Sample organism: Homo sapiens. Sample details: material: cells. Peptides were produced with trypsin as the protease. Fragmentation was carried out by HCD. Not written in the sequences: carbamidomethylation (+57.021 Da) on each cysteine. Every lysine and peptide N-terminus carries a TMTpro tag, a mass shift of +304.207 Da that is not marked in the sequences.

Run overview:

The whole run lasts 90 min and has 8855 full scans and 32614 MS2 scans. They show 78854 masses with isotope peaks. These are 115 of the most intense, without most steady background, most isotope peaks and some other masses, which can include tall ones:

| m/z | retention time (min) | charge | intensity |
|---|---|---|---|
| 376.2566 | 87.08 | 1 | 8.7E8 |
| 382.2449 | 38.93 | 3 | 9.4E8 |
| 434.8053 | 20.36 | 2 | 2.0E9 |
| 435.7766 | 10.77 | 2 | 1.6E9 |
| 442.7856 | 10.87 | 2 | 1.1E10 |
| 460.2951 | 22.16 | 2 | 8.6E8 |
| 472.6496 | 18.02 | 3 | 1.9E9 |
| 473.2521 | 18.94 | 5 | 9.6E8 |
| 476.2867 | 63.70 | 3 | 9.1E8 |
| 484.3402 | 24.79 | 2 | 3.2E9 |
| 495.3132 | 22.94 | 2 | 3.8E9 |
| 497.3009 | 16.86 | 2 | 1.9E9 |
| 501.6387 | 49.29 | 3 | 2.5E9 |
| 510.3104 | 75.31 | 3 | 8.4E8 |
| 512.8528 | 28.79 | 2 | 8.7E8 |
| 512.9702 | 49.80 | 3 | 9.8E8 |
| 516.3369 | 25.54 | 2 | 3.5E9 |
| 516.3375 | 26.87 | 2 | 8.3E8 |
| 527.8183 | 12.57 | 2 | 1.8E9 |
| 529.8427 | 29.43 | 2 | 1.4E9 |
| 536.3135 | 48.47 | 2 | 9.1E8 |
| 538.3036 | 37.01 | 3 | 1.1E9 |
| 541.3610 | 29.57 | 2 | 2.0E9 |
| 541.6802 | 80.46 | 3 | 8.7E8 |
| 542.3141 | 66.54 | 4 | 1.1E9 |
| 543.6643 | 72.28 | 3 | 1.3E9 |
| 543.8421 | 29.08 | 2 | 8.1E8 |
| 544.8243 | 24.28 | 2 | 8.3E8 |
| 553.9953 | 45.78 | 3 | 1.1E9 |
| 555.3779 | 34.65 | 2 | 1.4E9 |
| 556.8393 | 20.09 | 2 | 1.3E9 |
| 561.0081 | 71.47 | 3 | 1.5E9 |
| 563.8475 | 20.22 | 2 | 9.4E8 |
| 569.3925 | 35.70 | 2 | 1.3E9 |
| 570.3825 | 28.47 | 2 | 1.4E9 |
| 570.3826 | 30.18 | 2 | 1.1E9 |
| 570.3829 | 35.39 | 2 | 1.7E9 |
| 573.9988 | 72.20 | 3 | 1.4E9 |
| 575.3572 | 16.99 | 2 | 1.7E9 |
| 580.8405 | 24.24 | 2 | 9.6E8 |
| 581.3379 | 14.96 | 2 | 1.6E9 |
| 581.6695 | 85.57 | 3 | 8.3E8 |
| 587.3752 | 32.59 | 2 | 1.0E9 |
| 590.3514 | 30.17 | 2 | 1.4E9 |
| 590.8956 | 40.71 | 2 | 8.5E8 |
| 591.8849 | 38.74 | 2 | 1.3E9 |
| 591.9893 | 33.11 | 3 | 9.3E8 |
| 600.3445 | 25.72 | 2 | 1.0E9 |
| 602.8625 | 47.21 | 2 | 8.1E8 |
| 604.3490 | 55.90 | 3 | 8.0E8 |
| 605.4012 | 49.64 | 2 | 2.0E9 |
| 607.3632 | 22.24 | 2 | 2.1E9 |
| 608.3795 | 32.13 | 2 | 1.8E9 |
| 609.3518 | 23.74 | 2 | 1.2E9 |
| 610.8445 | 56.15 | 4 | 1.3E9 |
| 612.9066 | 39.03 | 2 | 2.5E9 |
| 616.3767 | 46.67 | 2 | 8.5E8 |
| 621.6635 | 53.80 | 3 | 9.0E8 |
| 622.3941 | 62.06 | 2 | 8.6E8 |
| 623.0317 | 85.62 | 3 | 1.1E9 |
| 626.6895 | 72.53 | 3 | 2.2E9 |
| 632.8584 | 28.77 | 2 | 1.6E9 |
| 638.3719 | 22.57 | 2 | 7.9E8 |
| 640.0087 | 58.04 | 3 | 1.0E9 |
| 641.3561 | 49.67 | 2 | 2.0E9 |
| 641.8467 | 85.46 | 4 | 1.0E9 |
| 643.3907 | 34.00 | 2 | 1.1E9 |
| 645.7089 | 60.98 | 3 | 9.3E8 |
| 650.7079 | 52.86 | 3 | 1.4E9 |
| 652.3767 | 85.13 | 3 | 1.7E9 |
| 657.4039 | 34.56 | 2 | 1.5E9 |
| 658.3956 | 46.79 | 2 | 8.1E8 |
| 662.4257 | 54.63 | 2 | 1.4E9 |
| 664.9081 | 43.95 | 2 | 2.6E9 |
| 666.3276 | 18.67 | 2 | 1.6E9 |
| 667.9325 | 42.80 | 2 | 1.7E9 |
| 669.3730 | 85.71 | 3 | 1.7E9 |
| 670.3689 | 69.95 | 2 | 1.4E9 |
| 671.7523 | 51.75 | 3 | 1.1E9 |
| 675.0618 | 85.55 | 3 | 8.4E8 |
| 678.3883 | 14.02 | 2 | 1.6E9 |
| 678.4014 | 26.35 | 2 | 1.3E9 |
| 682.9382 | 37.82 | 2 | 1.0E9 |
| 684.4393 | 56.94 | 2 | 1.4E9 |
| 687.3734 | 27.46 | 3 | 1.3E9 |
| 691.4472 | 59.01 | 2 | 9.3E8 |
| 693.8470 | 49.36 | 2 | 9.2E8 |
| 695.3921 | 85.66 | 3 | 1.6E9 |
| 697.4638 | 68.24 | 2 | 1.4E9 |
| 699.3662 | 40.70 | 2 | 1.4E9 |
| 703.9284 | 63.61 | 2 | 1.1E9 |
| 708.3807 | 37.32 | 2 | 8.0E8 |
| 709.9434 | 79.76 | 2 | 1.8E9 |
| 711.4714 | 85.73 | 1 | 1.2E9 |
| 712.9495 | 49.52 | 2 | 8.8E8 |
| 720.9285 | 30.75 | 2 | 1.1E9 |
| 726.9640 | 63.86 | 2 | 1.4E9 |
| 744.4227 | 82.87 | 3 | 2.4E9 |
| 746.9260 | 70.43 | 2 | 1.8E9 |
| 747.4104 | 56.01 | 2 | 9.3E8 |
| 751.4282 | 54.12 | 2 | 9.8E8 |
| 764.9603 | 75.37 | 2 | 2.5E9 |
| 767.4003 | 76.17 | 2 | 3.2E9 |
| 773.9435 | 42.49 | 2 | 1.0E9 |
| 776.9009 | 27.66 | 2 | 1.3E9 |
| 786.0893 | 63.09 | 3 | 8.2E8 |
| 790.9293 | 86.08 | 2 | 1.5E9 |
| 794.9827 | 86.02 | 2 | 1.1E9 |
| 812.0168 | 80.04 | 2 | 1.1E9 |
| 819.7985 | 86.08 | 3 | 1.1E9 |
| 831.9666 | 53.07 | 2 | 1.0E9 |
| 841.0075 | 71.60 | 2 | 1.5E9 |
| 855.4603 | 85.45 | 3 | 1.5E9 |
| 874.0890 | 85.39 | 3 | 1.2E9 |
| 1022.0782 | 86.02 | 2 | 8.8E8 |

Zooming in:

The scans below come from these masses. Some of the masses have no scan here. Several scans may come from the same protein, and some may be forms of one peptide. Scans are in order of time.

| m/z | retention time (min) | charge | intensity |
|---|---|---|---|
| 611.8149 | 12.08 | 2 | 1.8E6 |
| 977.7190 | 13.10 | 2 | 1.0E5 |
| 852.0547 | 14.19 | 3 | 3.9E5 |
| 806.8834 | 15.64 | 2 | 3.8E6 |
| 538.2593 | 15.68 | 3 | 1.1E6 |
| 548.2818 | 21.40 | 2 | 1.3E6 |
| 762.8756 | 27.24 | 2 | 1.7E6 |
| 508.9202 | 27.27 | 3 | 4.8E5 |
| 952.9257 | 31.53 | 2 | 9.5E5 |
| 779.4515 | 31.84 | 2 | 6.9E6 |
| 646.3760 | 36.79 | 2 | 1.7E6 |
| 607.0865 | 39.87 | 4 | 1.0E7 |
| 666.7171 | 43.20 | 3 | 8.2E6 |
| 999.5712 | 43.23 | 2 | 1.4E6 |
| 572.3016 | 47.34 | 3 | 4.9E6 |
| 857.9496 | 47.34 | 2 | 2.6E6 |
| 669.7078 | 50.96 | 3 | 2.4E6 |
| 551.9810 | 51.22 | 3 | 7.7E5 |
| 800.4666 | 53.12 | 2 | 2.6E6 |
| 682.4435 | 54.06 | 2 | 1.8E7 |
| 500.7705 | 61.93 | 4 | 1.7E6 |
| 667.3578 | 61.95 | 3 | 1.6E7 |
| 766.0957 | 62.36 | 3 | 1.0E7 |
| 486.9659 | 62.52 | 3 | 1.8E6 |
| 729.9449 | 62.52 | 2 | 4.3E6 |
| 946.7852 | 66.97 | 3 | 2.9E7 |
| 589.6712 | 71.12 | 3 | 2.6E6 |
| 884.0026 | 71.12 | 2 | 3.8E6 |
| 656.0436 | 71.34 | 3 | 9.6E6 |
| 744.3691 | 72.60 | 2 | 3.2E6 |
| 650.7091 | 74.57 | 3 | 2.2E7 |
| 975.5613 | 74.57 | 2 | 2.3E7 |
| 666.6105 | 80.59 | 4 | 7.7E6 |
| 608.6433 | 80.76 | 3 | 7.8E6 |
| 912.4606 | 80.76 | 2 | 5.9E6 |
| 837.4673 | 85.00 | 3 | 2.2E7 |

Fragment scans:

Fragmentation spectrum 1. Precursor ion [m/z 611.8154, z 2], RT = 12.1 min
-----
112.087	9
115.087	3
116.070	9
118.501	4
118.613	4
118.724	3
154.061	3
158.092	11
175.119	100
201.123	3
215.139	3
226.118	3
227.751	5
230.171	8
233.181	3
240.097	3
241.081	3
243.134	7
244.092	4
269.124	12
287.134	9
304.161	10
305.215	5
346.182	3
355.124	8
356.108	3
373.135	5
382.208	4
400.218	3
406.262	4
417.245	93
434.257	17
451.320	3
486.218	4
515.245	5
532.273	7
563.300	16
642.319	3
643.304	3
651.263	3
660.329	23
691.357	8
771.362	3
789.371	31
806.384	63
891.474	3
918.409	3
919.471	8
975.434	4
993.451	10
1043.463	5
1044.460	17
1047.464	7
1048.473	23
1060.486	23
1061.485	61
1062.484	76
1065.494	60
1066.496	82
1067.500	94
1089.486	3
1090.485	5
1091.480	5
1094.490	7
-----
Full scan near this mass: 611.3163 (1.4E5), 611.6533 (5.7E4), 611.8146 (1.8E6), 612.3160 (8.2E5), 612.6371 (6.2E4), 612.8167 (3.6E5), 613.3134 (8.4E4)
Interpretation: EEQDLER [0.99]
Protein: EH domain-binding protein 1-like protein 1 (EHBP1L1, Q8N3D4) (or a close relative)
Labelled peaks:
175.119	y1
417.245	y3
806.384	b4
789.371	y6
660.329	y5
434.257	b1
563.300	b2
158.092	y1-NH3
304.161	y2
112.087	immonium R-NH3
287.134	y2-NH3
919.471	b5
355.124	internal EQD-H2O
691.357	b3
243.134	internal LE
532.273	y4
305.215	tag ion
373.135	internal EQD
515.245	y4-NH3
244.092	internal QD
486.218	internal EQDL
406.262	a1
400.218	y3-NH3
215.139	internal LE-CO
643.304	y5-NH3
771.362	y6-H2O
891.474	a5
642.319	y5-H2O

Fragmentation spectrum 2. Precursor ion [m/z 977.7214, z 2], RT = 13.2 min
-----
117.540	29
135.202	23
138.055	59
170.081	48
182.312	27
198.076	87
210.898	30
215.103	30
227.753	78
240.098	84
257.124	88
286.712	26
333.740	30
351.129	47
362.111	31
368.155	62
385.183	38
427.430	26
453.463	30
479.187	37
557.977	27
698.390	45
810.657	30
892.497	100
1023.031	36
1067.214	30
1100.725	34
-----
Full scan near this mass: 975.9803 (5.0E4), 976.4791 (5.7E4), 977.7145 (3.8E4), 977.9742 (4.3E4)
Interpretation: no confident match

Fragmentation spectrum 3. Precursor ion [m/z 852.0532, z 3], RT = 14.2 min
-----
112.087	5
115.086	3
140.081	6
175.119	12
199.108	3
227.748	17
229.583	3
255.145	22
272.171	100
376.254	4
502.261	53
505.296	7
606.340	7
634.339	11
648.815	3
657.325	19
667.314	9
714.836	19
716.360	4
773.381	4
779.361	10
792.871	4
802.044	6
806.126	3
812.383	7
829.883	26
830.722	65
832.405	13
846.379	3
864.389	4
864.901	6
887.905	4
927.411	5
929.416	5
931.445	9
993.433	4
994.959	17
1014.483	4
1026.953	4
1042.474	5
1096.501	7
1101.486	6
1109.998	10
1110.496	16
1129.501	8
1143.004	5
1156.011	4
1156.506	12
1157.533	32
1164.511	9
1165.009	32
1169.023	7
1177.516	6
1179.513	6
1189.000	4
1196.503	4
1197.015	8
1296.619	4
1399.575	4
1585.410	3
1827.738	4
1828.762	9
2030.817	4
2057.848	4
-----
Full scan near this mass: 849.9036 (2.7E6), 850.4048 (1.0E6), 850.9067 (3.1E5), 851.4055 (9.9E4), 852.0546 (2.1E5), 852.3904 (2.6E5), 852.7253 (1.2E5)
Interpretation: AEEM[Oxidation]DTEDRPEASGVDTEPR [0.99]
Protein: EH domain-binding protein 1-like protein 1 (EHBP1L1, Q8N3D4)
Labelled peaks:
272.171	y2
830.722	precursor-CH4SO+++
502.261	y4
1157.533	y11
829.883	y15++
255.145	y2-NH3
657.325	y12++
714.836	y13++
832.405	b5-CH4SO
175.119	y1
634.339	b3
779.361	y14++
931.445	y9
505.296	b2
606.340	a3
1177.516	b8-CH4SO
112.087	immonium R-NH3
1042.474	y10-H2O
1296.619	y12-NH3
1026.953	b16++
716.360	y6
773.381	y7
376.254	b1
648.815	y12-NH3++
846.379	precursor-NH3+++

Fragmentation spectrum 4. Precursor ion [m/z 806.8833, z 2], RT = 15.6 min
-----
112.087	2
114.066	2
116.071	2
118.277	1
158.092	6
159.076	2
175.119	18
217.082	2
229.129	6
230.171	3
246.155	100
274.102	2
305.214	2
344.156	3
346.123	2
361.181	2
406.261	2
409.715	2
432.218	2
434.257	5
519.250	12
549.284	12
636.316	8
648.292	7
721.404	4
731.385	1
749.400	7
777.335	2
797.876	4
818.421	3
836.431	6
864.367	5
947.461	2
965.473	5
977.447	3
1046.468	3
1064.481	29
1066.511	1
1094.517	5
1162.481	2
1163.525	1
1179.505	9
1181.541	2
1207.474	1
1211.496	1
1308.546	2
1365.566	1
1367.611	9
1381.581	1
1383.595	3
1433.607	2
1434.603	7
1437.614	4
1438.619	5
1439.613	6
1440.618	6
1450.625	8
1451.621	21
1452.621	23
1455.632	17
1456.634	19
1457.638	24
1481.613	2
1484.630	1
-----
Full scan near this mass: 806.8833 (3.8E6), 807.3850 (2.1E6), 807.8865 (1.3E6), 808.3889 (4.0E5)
Interpretation: EDSLSEESADAR [0.99]
Protein: Serine/threonine-protein kinase RIO2 (RIOK2, Q9BVS4)
Labelled peaks:
246.155	y2
1064.481	y10
175.119	y1
519.250	y5
549.284	b2
1367.611	b10
1179.505	y11
636.316	b3
648.292	y6
749.400	b4
229.129	y2-NH3
158.092	y1-NH3
836.431	b5
1094.517	b7
864.367	y8
434.257	b1
965.473	b6
797.876	precursor-H2O++
721.404	a4
977.447	y9
344.156	y3-NH3
1046.468	y10-H2O
818.421	b5-H2O
112.087	immonium R-NH3
1181.541	b8
305.214	tag ion
777.335	y7
361.181	y3
346.123	internal SEE
947.461	b6-H2O
274.102	internal SAD
1162.481	y11-NH3
217.082	internal SE
406.261	a1
432.218	y4
159.076	internal SA
1163.525	b8-H2O
731.385	b4-H2O

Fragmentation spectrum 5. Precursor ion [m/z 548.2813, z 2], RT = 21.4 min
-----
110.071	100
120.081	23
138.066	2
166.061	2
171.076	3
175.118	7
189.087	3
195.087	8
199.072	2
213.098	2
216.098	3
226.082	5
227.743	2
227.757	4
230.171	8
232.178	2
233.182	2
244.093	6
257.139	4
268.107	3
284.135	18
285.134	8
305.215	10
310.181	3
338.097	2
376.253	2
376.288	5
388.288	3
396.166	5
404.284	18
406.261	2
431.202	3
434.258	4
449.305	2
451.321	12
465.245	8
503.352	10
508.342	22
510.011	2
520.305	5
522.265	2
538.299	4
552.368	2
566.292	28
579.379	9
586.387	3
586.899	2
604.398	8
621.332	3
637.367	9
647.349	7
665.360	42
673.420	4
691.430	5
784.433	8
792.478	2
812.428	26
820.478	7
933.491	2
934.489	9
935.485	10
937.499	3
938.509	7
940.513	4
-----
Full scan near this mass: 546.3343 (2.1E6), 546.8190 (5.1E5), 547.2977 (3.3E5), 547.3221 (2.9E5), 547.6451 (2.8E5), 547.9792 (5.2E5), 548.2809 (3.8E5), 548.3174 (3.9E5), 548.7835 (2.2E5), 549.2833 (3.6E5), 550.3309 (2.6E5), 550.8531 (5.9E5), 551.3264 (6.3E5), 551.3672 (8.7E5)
Interpretation: none found

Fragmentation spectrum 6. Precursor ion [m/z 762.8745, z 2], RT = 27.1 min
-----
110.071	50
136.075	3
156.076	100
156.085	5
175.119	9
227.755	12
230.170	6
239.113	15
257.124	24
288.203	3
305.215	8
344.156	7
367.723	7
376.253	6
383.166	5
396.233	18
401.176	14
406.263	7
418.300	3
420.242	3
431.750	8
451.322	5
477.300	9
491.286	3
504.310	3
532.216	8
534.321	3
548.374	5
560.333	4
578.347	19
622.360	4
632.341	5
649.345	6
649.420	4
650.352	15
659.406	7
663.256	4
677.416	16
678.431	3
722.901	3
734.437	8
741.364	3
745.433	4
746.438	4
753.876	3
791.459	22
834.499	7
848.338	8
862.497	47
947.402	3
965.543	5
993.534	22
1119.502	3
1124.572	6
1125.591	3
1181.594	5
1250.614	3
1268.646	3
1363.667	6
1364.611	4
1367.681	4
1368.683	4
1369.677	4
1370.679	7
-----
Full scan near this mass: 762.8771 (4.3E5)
Interpretation: TATVGGAMMGSTH [0.99]
Protein: Splicing factor 3B subunit 2 (SF3B2, Q13435)
Labelled peaks:
156.076	y1
110.071	immonium H
862.497	b7
257.124	y2
993.534	b8
791.459	b6
578.347	b3
677.416	b4
239.113	y2-H2O
401.176	y4
477.300	b2
848.338	y9
305.215	tag ion
734.437	b5
532.216	y5
344.156	y3
406.263	b1
834.499	a7
659.406	b4-H2O
1370.679	b12 M+1
1124.572	b9
1181.594	b10
383.166	y4-H2O
965.543	a8
649.420	a4
663.256	y6
1369.677	b12
560.333	b3-H2O
753.876	precursor-H2O++
1268.646	b11
947.402	y10
1119.502	y12
1250.614	b11-H2O

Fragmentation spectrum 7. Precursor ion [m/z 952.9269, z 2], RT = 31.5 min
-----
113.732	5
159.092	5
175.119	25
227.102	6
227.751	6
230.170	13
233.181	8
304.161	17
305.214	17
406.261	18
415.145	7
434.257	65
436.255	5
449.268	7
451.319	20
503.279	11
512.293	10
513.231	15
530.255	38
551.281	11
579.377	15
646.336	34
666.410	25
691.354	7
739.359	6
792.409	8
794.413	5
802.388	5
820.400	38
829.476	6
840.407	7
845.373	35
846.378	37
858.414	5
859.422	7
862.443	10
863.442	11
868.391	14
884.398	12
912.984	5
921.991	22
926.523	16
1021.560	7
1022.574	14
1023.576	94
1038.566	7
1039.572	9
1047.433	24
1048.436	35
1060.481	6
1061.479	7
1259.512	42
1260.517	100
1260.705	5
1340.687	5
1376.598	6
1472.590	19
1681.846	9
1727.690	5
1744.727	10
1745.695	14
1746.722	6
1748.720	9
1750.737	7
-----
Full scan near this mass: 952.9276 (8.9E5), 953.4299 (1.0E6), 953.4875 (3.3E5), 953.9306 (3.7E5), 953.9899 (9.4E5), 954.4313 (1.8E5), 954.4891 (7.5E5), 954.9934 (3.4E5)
Interpretation: EPDPDSDWEPEER [0.99]
Protein: Neugrin (NGRN, Q9NPE2)
Labelled peaks:
434.257	b1
1259.512	y10
530.255	y4
846.378	y6 M+1
845.373	y6
646.336	b3
175.119	y1
1047.433	y8
406.261	a1
305.214	tag ion
304.161	y2
513.231	y4-NH3
1061.479	b7 M+1
840.407	b5-H2O
415.145	internal DPDS
1060.481	b7
159.092	immonium W
858.414	b5

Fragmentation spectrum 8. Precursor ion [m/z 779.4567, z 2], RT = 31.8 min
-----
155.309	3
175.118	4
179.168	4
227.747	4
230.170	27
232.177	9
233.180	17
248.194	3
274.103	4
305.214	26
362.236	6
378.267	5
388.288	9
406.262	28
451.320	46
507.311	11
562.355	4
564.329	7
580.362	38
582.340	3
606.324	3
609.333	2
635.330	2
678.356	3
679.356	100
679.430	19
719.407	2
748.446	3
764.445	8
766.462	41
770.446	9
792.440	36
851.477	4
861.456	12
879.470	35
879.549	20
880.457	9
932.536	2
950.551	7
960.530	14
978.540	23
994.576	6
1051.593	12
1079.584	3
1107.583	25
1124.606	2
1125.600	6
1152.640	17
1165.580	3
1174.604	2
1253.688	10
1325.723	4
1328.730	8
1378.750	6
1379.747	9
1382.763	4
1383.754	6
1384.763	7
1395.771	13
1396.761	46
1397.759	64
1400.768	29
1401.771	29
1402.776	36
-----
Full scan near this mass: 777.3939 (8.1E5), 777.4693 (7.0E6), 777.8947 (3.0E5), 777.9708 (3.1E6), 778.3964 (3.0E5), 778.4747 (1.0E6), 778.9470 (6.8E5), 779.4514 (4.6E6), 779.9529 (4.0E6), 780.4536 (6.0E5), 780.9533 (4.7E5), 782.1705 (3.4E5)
Interpretation: TTGDISVEK [0.90]
Protein: Serine/threonine-protein kinase N1 (PKN1, Q16512)
Labelled peaks:
679.356	b4
451.320	y1
766.462	y4
580.362	y2
792.440	b5
879.470	b6
406.262	b1
305.214	tag ion
1107.583	b8
978.540	b7
879.549	y5
679.430	y3
1152.640	y8
960.530	b7-H2O
861.456	b6-H2O
1051.593	y7
507.311	b2
770.446	precursor-H2O++
764.445	a5
950.551	a7
564.329	b3
994.576	y6
378.267	a1
562.355	y2-H2O
851.477	a6
274.103	internal TGD
748.446	y4-H2O
1079.584	a8

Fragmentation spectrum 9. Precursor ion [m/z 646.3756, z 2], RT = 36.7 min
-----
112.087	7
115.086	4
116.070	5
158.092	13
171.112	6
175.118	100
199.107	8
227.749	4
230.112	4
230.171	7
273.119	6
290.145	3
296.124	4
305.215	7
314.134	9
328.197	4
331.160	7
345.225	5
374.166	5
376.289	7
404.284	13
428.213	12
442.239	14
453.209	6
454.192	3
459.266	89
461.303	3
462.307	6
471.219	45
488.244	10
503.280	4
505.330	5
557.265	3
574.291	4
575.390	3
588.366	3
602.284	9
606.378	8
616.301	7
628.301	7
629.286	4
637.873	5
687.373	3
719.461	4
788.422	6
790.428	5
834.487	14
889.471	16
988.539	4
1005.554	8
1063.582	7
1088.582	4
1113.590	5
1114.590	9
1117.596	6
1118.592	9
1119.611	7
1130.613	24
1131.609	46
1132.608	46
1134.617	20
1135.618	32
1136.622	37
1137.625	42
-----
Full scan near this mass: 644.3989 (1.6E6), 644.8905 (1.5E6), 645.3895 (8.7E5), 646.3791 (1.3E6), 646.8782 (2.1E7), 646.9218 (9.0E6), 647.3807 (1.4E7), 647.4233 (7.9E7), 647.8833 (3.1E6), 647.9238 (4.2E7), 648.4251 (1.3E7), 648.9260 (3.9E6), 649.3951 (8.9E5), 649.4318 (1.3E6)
Interpretation: not identified

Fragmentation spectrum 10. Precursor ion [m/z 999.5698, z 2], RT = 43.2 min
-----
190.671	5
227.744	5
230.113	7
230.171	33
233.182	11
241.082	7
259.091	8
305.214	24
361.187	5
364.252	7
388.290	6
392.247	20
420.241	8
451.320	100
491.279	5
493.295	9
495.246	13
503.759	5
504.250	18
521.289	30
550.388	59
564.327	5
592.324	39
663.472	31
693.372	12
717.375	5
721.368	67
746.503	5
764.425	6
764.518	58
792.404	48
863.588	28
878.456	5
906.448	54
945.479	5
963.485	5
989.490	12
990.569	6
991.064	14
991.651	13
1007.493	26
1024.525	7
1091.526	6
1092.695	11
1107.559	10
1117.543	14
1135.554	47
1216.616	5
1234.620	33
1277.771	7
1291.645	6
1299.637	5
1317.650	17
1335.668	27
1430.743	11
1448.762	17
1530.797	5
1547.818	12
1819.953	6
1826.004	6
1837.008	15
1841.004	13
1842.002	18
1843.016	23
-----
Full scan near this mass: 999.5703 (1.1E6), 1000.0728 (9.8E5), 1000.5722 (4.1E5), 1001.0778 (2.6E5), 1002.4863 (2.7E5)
Interpretation: SEAEANTQVTLVK [0.99]
Protein: OTU domain-containing protein 3 (OTUD3, Q5T2D3)
Labelled peaks:
451.320	y1
721.368	b4
550.388	y2
764.518	y4
906.448	b6
792.404	b5
1135.554	b8
592.324	b3
1234.620	b9
663.472	y3
521.289	b2
863.588	y5
1335.668	b10
1007.493	b7
305.214	tag ion
392.247	b1
1317.650	b10-H2O
1448.762	b11
1117.543	b8-H2O
991.064	precursor-NH3++
991.651	y6
989.490	b7-H2O
1547.818	b12
693.372	a4
1430.743	b11-H2O
1092.695	y7
1107.559	a8
493.295	a2
364.252	a1
1277.771	y9
230.113	internal TQ
990.569	precursor-H2O++
564.327	a3
746.503	y4-H2O
1216.616	b9-H2O
1530.797	b12-NH3
878.456	a6

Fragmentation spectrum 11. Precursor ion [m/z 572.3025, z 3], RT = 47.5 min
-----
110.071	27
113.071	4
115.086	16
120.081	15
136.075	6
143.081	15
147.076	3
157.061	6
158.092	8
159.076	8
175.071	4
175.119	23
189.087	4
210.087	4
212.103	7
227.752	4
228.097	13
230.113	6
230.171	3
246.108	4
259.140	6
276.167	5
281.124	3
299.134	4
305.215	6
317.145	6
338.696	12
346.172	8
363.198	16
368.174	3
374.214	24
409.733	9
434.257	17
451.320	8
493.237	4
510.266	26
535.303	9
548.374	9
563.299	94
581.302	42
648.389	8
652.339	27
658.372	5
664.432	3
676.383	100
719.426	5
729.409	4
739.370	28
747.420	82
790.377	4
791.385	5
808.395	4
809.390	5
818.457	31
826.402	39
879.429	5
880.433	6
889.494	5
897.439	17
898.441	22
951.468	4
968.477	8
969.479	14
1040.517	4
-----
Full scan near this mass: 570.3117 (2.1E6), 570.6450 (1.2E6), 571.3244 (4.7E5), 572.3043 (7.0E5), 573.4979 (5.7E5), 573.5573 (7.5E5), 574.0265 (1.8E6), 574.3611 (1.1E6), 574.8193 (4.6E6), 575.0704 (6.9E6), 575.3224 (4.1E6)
Interpretation: EELAAASSAAFSTR [0.99]
Protein: Serine/threonine-protein kinase N1 (PKN1, Q16512)
Labelled peaks:
676.383	b3
563.299	b2
747.420	b4
581.302	y5
826.402	y8
818.457	b5
739.370	y7
652.339	y6
510.266	y4
175.119	y1
434.257	b1
897.439	y9
115.086	internal AA-CO
363.198	y3
143.081	internal AA
120.081	immonium F
228.097	internal ASS-H2O
535.303	a2
346.172	y3-NH3
159.076	internal AS
648.389	a3
158.092	y1-NH3
968.477	y10
212.103	internal AAS-H2O
259.140	y2-NH3
305.215	tag ion
317.145	internal AASS
157.061	internal SS-H2O
230.113	internal AAS
658.372	b3-H2O
889.494	b6
719.426	a4
276.167	y2
879.429	y9-H2O
808.395	y8-H2O
175.071	internal SS
493.237	y4-NH3
189.087	internal ST
729.409	b4-H2O
246.108	internal ASS
147.076	internal SS-CO

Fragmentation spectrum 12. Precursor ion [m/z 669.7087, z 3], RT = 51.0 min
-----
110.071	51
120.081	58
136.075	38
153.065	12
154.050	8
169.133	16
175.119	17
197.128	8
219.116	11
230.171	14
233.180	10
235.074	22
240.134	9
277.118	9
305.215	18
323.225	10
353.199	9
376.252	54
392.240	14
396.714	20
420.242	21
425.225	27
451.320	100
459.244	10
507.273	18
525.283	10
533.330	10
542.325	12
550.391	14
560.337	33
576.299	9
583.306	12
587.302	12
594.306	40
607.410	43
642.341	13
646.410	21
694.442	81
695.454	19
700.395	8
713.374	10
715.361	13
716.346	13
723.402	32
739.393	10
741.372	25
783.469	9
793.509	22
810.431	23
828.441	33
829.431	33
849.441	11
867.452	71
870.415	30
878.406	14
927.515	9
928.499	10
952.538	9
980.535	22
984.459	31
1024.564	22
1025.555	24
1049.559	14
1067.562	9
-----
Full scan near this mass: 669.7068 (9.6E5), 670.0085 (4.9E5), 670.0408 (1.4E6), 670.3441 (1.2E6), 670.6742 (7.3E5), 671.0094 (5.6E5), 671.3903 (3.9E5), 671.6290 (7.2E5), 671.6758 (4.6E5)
Interpretation: APSYSGLSM[Oxidation]VSGVK [0.99]
Protein: Spastin (SPAST, Q9UBP0)
Labelled peaks:
451.320	y1
694.442	y4
867.452	b6
376.252	b1
607.410	y3
136.075	immonium Y
560.337	b3
723.402	b4
810.431	b5
235.074	internal SM[Oxidation]
980.535	b7
793.509	y5
305.215	tag ion
1049.559	b8-H2O
550.391	y2
542.325	b3-H2O
849.441	b6-H2O
952.538	a7
1067.562	b8

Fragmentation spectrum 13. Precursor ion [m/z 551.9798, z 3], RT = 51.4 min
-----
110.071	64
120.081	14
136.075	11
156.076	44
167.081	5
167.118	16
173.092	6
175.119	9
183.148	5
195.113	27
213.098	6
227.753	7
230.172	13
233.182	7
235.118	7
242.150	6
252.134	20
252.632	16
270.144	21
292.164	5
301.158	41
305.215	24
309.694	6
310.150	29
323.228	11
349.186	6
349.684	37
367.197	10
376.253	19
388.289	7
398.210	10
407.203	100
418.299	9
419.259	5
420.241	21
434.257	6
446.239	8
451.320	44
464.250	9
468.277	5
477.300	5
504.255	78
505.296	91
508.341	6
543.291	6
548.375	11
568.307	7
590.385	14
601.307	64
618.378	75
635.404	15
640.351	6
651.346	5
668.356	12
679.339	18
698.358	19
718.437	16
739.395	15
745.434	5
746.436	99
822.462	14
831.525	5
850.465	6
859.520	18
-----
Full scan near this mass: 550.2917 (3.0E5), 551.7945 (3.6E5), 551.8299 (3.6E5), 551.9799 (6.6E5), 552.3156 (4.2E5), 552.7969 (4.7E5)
Interpretation: AELQLPPPPPPGH [0.99]
Protein: Splicing factor 3B subunit 2 (SF3B2, Q13435)
Labelled peaks:
407.203	y4
746.436	b4
505.296	b2
504.255	y5
618.378	b3
110.071	immonium H
601.307	y6
156.076	y1
301.158	y6++
349.684	y7++
310.150	y3
195.113	internal PP
305.215	tag ion
252.134	internal PPG
698.358	y7
376.253	b1
859.520	b5
167.118	internal PP-CO
252.632	y5++
718.437	a4
590.385	a3
398.210	y8++
446.239	internal PPPPG
213.098	y2
242.150	internal LQ
349.186	internal PPPG
543.291	internal PPPPPG
831.525	a5
292.164	internal PPP
477.300	a2

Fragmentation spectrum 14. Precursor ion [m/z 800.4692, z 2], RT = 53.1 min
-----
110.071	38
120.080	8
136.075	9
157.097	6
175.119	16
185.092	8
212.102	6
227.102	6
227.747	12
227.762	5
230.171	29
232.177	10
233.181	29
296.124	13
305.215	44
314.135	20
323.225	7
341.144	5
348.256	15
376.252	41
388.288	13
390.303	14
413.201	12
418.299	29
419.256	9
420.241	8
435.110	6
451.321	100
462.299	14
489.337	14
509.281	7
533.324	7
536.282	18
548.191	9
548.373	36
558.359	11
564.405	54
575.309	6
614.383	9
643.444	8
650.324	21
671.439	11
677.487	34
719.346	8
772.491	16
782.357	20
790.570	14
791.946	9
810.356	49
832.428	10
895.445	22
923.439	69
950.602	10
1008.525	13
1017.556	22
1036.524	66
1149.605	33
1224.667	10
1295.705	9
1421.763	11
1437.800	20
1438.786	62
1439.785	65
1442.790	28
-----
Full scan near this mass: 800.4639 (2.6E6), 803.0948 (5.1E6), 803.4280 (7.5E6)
Interpretation: ACNCLLLK [0.90]
Protein: Beta-enolase (ENO3, P13929) (or a close relative)
Labelled peaks:
451.321	y1
923.439	b5
1036.524	b6
564.405	y2
810.356	b4
305.215	tag ion
376.252	b1
677.487	y3
1149.605	b7
895.445	a5
650.324	b3
782.357	a4
536.282	b2
348.256	a1
790.570	y4
1008.525	a6
950.602	y5
1224.667	y7
791.946	precursor-NH3++
435.110	internal CNC

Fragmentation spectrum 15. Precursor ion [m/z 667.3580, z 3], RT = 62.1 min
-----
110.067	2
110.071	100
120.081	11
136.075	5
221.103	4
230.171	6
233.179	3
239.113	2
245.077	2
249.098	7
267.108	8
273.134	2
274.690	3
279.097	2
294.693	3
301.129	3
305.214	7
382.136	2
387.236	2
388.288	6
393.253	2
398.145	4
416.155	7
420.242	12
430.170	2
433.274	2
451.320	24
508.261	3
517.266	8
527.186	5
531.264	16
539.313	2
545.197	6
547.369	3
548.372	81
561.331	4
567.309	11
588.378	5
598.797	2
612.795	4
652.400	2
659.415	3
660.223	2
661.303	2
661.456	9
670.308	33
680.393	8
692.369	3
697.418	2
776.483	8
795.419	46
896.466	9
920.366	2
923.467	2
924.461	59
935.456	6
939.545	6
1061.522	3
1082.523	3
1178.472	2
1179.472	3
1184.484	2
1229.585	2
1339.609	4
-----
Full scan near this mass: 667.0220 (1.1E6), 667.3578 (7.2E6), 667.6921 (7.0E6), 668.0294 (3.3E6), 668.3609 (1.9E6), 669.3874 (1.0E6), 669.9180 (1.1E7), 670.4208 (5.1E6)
Interpretation: DFLDEHYDIPK [0.99]
Protein: SHC SH2 domain-binding protein 1 (SHCBP1, Q8NEM2)
Labelled peaks:
110.071	immonium H
548.372	y2
924.461	b5
795.419	b4
670.308	b8++
451.320	y1
531.264	b6++
420.242	b1
567.309	b2
120.081	immonium F
661.456	y3
896.466	a5
267.108	internal EH
680.393	b3
776.483	y4
305.214	tag ion
416.155	internal HYD
249.098	internal EH-H2O
545.197	internal DEHY
939.545	y5
136.075	immonium Y
1339.609	b8
612.795	b7++
274.690	y2++
1061.522	b6
301.129	internal HY
273.134	internal HY-CO
661.303	b8-H2O++
652.400	a3
539.313	a2
430.170	internal EHY
239.113	internal EH-CO
382.136	internal DEH
245.077	internal DE
279.097	internal YD

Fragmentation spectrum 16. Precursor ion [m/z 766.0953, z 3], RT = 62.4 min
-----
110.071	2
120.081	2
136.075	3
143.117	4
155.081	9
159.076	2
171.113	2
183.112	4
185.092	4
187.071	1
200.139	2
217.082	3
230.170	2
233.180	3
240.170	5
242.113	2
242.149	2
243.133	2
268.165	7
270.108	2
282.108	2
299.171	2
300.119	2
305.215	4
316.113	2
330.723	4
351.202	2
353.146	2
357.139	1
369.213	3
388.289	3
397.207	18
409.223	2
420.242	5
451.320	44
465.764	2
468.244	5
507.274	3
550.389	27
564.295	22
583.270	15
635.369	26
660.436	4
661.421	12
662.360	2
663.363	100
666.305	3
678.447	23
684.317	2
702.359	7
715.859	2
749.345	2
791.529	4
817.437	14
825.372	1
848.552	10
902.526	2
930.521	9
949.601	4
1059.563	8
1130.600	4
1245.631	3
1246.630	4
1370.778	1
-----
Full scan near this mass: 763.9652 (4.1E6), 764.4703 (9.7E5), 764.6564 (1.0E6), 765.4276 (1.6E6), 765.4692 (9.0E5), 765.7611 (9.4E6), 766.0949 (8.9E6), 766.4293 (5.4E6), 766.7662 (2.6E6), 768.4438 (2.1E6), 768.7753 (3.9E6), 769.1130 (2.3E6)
Interpretation: DSGVPGLEADTTGIQVK with an M+1 precursor [0.99]
Protein: EH domain-binding protein 1-like protein 1 (EHBP1L1, Q8N3D4)
Labelled peaks:
663.363	b4
451.320	y1
550.389	y2
635.369	a4
678.447	y3
564.295	b3
397.207	internal PGLE
583.270	internal PGLEAD
817.437	b6
661.421	y3-NH3
848.552	y5
155.081	internal PG
930.521	b7
1059.563	b8
268.165	internal PGL
420.242	b1
468.244	internal PGLEA
791.529	y4
1130.600	b9
143.117	internal GL-CO
660.436	y3-H2O
305.215	tag ion
1246.630	b10 M+1
949.601	y6
1245.631	b10
217.082	internal DT
507.274	b2
902.526	a7
242.149	internal IQ
243.133	internal LE
159.076	internal TG
299.171	internal GIQ
171.113	internal GL
316.113	internal EAD
187.071	internal AD

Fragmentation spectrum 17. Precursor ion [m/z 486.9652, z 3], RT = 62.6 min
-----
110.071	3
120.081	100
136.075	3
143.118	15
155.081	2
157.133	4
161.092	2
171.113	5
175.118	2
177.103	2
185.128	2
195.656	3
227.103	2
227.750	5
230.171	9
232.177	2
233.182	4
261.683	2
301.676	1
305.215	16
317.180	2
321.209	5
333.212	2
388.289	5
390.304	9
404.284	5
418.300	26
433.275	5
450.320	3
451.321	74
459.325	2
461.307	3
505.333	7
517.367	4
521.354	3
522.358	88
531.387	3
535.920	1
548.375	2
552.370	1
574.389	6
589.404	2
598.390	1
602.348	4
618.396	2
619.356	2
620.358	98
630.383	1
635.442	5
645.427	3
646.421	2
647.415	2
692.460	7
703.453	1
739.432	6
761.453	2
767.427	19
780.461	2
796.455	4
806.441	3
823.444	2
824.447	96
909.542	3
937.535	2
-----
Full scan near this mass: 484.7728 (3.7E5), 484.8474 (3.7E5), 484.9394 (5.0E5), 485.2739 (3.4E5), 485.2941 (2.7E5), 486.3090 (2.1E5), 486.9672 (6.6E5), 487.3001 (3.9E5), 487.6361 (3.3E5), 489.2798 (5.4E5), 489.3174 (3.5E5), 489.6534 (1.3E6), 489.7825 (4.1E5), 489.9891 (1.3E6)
Interpretation: ISDFGLAK [0.99]
Protein: Receptor-interacting serine/threonine-protein kinase 4 (RIPK4, P57078)
Labelled peaks:
120.081	immonium F
620.358	b3
824.447	b5
522.358	y2
451.321	y1
418.300	b1
767.427	b4
305.215	tag ion
143.118	internal GL-CO
390.304	a1
692.460	y4
505.333	b2
739.432	a4
635.442	y3
171.113	internal GL
157.133	internal LA-CO
796.455	a5
602.348	b3-H2O
806.441	b5-H2O
909.542	a6
185.128	internal LA
937.535	b6
261.683	y2++

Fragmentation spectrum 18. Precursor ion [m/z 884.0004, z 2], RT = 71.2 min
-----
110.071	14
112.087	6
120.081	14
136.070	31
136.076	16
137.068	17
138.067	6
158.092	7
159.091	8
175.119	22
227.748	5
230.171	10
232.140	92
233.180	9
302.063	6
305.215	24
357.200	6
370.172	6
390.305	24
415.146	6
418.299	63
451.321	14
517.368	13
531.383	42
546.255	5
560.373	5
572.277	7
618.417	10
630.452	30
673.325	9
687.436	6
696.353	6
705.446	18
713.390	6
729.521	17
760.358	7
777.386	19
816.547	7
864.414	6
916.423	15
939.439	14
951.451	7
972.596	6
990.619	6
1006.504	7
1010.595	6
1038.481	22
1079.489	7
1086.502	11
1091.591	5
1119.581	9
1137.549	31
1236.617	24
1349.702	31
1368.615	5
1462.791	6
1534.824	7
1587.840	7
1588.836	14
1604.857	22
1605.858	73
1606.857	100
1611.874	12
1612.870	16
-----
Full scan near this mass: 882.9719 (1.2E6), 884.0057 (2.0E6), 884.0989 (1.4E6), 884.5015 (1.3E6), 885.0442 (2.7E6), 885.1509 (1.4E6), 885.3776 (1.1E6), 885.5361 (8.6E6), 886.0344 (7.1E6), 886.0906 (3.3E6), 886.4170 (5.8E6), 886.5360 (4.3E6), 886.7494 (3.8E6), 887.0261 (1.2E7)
Interpretation: LLVVSSSPYLGDGR [0.99]
Protein: Maestro heat-like repeat-containing protein family member 1 (MROH1, Q8NDA8)
Labelled peaks:
232.140	y2
418.299	b1
531.383	b2
1137.549	y11
1349.702	y13
630.452	b3
305.215	tag ion
1236.617	y12
390.305	a1
1038.481	y10
175.119	y1
777.386	y7
729.521	b4
136.076	immonium Y
760.358	y7-NH3
951.451	y9
816.547	b5
158.092	y1-NH3
972.596	b7-H2O
864.414	y8
112.087	immonium R-NH3
990.619	b7
546.255	internal PYLGD

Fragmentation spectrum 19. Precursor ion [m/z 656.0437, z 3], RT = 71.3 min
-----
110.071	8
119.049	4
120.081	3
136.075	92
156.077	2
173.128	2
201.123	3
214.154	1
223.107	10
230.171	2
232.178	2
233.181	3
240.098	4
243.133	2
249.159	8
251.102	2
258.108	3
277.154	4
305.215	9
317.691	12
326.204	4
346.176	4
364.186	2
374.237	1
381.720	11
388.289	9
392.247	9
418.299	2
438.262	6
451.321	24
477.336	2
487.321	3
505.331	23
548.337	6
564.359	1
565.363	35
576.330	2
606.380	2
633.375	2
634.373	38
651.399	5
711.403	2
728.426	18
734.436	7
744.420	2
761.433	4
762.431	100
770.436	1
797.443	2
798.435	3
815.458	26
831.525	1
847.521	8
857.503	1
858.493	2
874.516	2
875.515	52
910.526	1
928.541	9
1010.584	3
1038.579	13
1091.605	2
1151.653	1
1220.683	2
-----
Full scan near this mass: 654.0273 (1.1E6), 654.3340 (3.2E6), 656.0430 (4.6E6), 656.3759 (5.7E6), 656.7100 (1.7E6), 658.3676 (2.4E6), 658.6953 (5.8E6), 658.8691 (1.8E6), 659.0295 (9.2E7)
Interpretation: SLEQLYLSYNK [0.99]
Protein: Volume-regulated anion channel subunit LRRC8E (LRRC8E, Q6NSJ5)
Labelled peaks:
762.431	b4
136.075	immonium Y
875.515	b5
634.373	b3
565.363	y2
815.458	y4
451.321	y1
505.331	b2
728.426	y3
1038.579	b6
223.107	internal SY-CO
305.215	tag ion
392.247	b1
928.541	y5
847.521	a5
249.159	internal LY-CO
734.436	a4
548.337	y2-NH3
346.176	internal YLS-H2O
277.154	internal LY
240.098	internal EQ-H2O
798.435	y4-NH3
201.123	internal LS
258.108	internal EQ
487.321	b2-H2O
1010.584	a6
1220.683	b8-H2O
711.403	y3-NH3
606.380	a3
1091.605	y6
251.102	internal SY
744.420	b4-H2O
858.493	b5-NH3
797.443	y4-H2O
364.186	internal YLS
243.133	internal LE
173.128	internal LS-CO
477.336	a2
1151.653	b7
857.503	b5-H2O
910.526	y5-H2O

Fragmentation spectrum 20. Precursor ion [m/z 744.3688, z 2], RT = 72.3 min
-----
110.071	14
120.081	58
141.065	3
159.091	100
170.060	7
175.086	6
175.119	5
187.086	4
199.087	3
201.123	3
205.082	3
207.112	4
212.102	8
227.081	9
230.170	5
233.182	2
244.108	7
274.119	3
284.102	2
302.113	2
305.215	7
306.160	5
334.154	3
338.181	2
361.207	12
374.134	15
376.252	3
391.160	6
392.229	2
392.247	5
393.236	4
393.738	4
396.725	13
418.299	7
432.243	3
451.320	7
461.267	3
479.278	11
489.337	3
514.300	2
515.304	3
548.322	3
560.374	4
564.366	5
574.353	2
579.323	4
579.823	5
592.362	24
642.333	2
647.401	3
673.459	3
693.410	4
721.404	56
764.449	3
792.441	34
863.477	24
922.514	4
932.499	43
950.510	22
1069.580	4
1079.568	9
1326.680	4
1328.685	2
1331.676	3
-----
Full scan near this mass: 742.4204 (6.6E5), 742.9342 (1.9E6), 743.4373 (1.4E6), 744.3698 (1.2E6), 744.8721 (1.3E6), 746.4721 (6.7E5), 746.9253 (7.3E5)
Interpretation: SSLEAASFWGE [0.99]
Protein: Serine/threonine-protein kinase RIO2 (RIOK2, Q9BVS4)
Labelled peaks:
159.091	immonium W
120.081	immonium F
721.404	b4
932.499	b7-H2O
792.441	b5
863.477	b6
592.362	b3
950.510	b7
479.278	b2
1079.568	b8-H2O
305.215	tag ion
244.108	internal WG
391.160	y3
564.366	a3
306.160	internal FW-CO
392.247	b1
693.410	a4
922.514	a7
461.267	b2-H2O
764.449	a5
334.154	internal FW
201.123	internal SL
205.082	y2
574.353	b3-H2O

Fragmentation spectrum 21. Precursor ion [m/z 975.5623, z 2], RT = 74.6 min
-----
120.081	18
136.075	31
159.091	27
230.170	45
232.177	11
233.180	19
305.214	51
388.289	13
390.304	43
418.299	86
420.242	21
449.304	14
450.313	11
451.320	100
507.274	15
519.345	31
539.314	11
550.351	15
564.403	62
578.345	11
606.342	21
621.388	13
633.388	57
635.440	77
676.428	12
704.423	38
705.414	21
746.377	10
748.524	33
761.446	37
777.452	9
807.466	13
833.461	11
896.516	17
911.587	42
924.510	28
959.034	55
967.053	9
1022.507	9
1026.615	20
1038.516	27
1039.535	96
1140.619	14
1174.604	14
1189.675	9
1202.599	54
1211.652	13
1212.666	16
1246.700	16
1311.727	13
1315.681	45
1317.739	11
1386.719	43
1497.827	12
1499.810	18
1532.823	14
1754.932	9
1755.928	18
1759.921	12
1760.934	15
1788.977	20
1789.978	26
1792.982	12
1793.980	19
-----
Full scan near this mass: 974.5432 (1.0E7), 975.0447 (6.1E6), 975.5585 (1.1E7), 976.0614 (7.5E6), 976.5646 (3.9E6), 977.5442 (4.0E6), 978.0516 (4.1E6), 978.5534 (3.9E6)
Interpretation: LTNAGYDYLALK [0.99]
Protein: Serine/threonine-protein kinase RIO2 (RIOK2, Q9BVS4)
Labelled peaks:
451.320	y1
1039.535	b7
418.299	b1
635.440	y3
564.403	y2
633.388	b3
1202.599	b8
305.214	tag ion
1315.681	b9
390.304	a1
1386.719	b10
911.587	y5
704.423	b4
761.446	b5
748.524	y4
519.345	b2
136.075	immonium Y
924.510	b6
1026.615	y6
1499.810	b11
896.516	a6
1246.700	y8
1174.604	a8
1532.823	y11
676.428	a4
1317.739	y9
1189.675	y7
967.053	precursor-NH3++
1022.507	b7-NH3

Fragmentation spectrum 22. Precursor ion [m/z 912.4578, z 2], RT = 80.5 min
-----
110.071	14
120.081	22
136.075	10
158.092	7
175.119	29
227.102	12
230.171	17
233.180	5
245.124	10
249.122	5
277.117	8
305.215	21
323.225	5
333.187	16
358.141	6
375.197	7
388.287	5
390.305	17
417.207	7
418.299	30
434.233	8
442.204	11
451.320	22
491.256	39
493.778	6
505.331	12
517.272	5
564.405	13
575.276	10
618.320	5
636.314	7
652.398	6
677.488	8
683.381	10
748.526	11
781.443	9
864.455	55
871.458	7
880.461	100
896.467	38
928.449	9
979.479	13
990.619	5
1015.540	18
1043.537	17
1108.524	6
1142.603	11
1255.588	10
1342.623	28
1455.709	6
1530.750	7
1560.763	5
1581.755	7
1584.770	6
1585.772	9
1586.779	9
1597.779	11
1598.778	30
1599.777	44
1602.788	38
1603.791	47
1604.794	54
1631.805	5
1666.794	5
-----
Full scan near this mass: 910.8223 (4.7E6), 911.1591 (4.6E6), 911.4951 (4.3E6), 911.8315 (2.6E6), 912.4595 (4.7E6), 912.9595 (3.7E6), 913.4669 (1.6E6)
Interpretation: LSFEDFVTM[Oxidation]TASR [0.99]
Protein: Peflin (PEF1, Q9UBV8)
Labelled peaks:
880.461	precursor-CH4SO++
864.455	y8-CH4SO
896.467	b5
418.299	b1
175.119	y1
1342.623	y12-CH4SO
120.081	immonium F
305.215	tag ion
1015.540	a6
390.305	a1
1043.537	b6
333.187	y3
979.479	y9-CH4SO
505.331	b2
1142.603	b7
1255.588	y11-CH4SO
245.124	y2-NH3
928.449	y8
781.443	b4
434.233	y4
417.207	y4-NH3
158.092	y1-NH3
1108.524	y10-CH4SO
652.398	b3
618.320	y6-CH4SO
1631.805	b12-H2O
517.272	y5-CH4SO

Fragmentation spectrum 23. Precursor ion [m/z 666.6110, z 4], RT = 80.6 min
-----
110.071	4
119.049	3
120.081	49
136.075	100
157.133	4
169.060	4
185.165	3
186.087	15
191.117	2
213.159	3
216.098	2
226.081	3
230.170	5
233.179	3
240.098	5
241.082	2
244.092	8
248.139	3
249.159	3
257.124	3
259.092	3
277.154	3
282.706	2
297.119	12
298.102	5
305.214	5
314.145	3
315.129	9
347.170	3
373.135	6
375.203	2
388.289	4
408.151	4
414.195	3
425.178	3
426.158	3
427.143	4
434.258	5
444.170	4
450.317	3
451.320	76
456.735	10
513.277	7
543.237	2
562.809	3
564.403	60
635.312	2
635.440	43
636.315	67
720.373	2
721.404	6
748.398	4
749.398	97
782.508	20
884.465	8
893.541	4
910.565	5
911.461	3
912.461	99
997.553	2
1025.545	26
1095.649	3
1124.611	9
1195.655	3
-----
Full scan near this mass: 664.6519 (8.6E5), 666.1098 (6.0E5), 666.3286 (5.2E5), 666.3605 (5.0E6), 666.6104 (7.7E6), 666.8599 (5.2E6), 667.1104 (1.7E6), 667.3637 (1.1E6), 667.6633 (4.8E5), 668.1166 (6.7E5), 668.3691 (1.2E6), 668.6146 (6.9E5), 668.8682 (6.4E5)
Interpretation: ESDIYIVANEEGQQFALK with an M+1 precursor [0.95]
Protein: Serine/threonine-protein kinase RIO2 (RIOK2, Q9BVS4)
Labelled peaks:
136.075	immonium Y
912.461	b5
749.398	b4
451.320	y1
636.315	b3
564.403	y2
120.081	immonium F
635.440	y3
1025.545	b6
782.508	y4
186.087	internal AN
297.119	internal ANE-H2O
315.129	internal ANE
1124.611	b7
884.465	a5
244.092	internal NE
721.404	a4
373.135	internal NEE
434.258	b1
305.214	tag ion
910.565	y5
444.170	internal ANEE
893.541	y5-NH3
314.145	internal GQQ
1095.649	y7
1195.655	b8
249.159	internal IY-CO
185.165	internal IV-CO
414.195	internal VANE
213.159	internal IV
226.081	internal NE-H2O
277.154	internal IY
257.124	internal QQ
347.170	internal QFA
259.092	internal EE
241.082	internal EE-H2O
997.553	a6
216.098	internal NE-CO
282.706	y2++

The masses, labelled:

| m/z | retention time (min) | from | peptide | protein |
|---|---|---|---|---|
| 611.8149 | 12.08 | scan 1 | EEQDLER | EHBP1L1 (or a close relative) |
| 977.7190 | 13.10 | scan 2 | unknown | - |
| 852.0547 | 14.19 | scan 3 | AEEM[Oxidation]DTEDRPEASGVDTEPR | EHBP1L1 |
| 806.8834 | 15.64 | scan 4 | EDSLSEESADAR | RIOK2 |
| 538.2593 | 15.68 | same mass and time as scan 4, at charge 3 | EDSLSEESADAR | RIOK2 |
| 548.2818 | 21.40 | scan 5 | unknown | - |
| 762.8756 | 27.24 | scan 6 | TATVGGAMMGSTH | SF3B2 |
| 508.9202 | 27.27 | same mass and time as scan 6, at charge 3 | TATVGGAMMGSTH | SF3B2 |
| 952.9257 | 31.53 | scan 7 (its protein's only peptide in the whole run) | EPDPDSDWEPEER | NGRN (rests on one peptide) |
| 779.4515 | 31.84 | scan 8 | TTGDISVEK | PKN1 |
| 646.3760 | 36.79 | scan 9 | unknown | - |
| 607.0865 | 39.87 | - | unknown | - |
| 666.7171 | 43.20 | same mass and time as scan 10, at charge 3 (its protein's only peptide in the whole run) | SEAEANTQVTLVK | OTUD3 (rests on one peptide) |
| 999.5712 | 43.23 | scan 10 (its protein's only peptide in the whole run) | SEAEANTQVTLVK | OTUD3 (rests on one peptide) |
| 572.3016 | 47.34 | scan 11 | EELAAASSAAFSTR | PKN1 |
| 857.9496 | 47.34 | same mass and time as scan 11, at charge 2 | EELAAASSAAFSTR | PKN1 |
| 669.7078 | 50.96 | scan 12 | APSYSGLSM[Oxidation]VSGVK | SPAST |
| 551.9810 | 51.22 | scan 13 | AELQLPPPPPPGH | SF3B2 |
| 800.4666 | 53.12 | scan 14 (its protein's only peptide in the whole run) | ACNCLLLK | ENO3 (or a close relative) (rests on one peptide) |
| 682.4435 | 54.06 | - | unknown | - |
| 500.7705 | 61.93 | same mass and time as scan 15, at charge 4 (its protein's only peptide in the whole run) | DFLDEHYDIPK | SHCBP1 (rests on one peptide) |
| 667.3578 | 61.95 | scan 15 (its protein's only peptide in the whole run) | DFLDEHYDIPK | SHCBP1 (rests on one peptide) |
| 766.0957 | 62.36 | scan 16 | DSGVPGLEADTTGIQVK with an M+1 precursor | EHBP1L1 |
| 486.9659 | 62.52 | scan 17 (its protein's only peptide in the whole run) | ISDFGLAK | RIPK4 (rests on one peptide) |
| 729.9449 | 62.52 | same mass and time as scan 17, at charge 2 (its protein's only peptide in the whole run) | ISDFGLAK | RIPK4 (rests on one peptide) |
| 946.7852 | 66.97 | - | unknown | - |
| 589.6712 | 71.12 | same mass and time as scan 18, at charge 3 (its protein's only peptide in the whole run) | LLVVSSSPYLGDGR | MROH1 (rests on one peptide) |
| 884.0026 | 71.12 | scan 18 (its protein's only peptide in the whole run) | LLVVSSSPYLGDGR | MROH1 (rests on one peptide) |
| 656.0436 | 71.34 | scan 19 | SLEQLYLSYNK | LRRC8E |
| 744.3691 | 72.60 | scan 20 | SSLEAASFWGE | RIOK2 |
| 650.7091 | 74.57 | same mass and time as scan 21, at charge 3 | LTNAGYDYLALK | RIOK2 |
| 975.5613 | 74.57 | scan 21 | LTNAGYDYLALK | RIOK2 |
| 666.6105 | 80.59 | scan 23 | ESDIYIVANEEGQQFALK with an M+1 precursor | RIOK2 |
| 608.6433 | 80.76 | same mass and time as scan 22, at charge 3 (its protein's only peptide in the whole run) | LSFEDFVTM[Oxidation]TASR | PEF1 (rests on one peptide) |
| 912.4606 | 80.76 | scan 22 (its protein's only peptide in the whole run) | LSFEDFVTM[Oxidation]TASR | PEF1 (rests on one peptide) |
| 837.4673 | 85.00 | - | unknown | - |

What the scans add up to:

- Scans 1, 3 and 16: 3 peptides of EH domain-binding protein 1-like protein 1 (EHBP1L1, Q8N3D4). These scans cover residues 378-397, 783-799 and 1430-1436 of its 1523 residues. 1 of the peptides could also come from a close relative.
- Scans 4, 20, 21 and 23: 4 peptides of Serine/threonine-protein kinase RIO2 (RIOK2, Q9BVS4). These scans cover residues 75-86, 106-123, 378-389 and 542-552 of its 552 residues.
- Scans 6 and 13: 2 peptides of Splicing factor 3B subunit 2 (SF3B2, Q13435). These scans cover residues 11-23 and 792-804 of its 895 residues.
- Scans 8 and 11: 2 peptides of Serine/threonine-protein kinase N1 (PKN1, Q16512). These scans cover residues 290-303 and 544-552 of its 942 residues.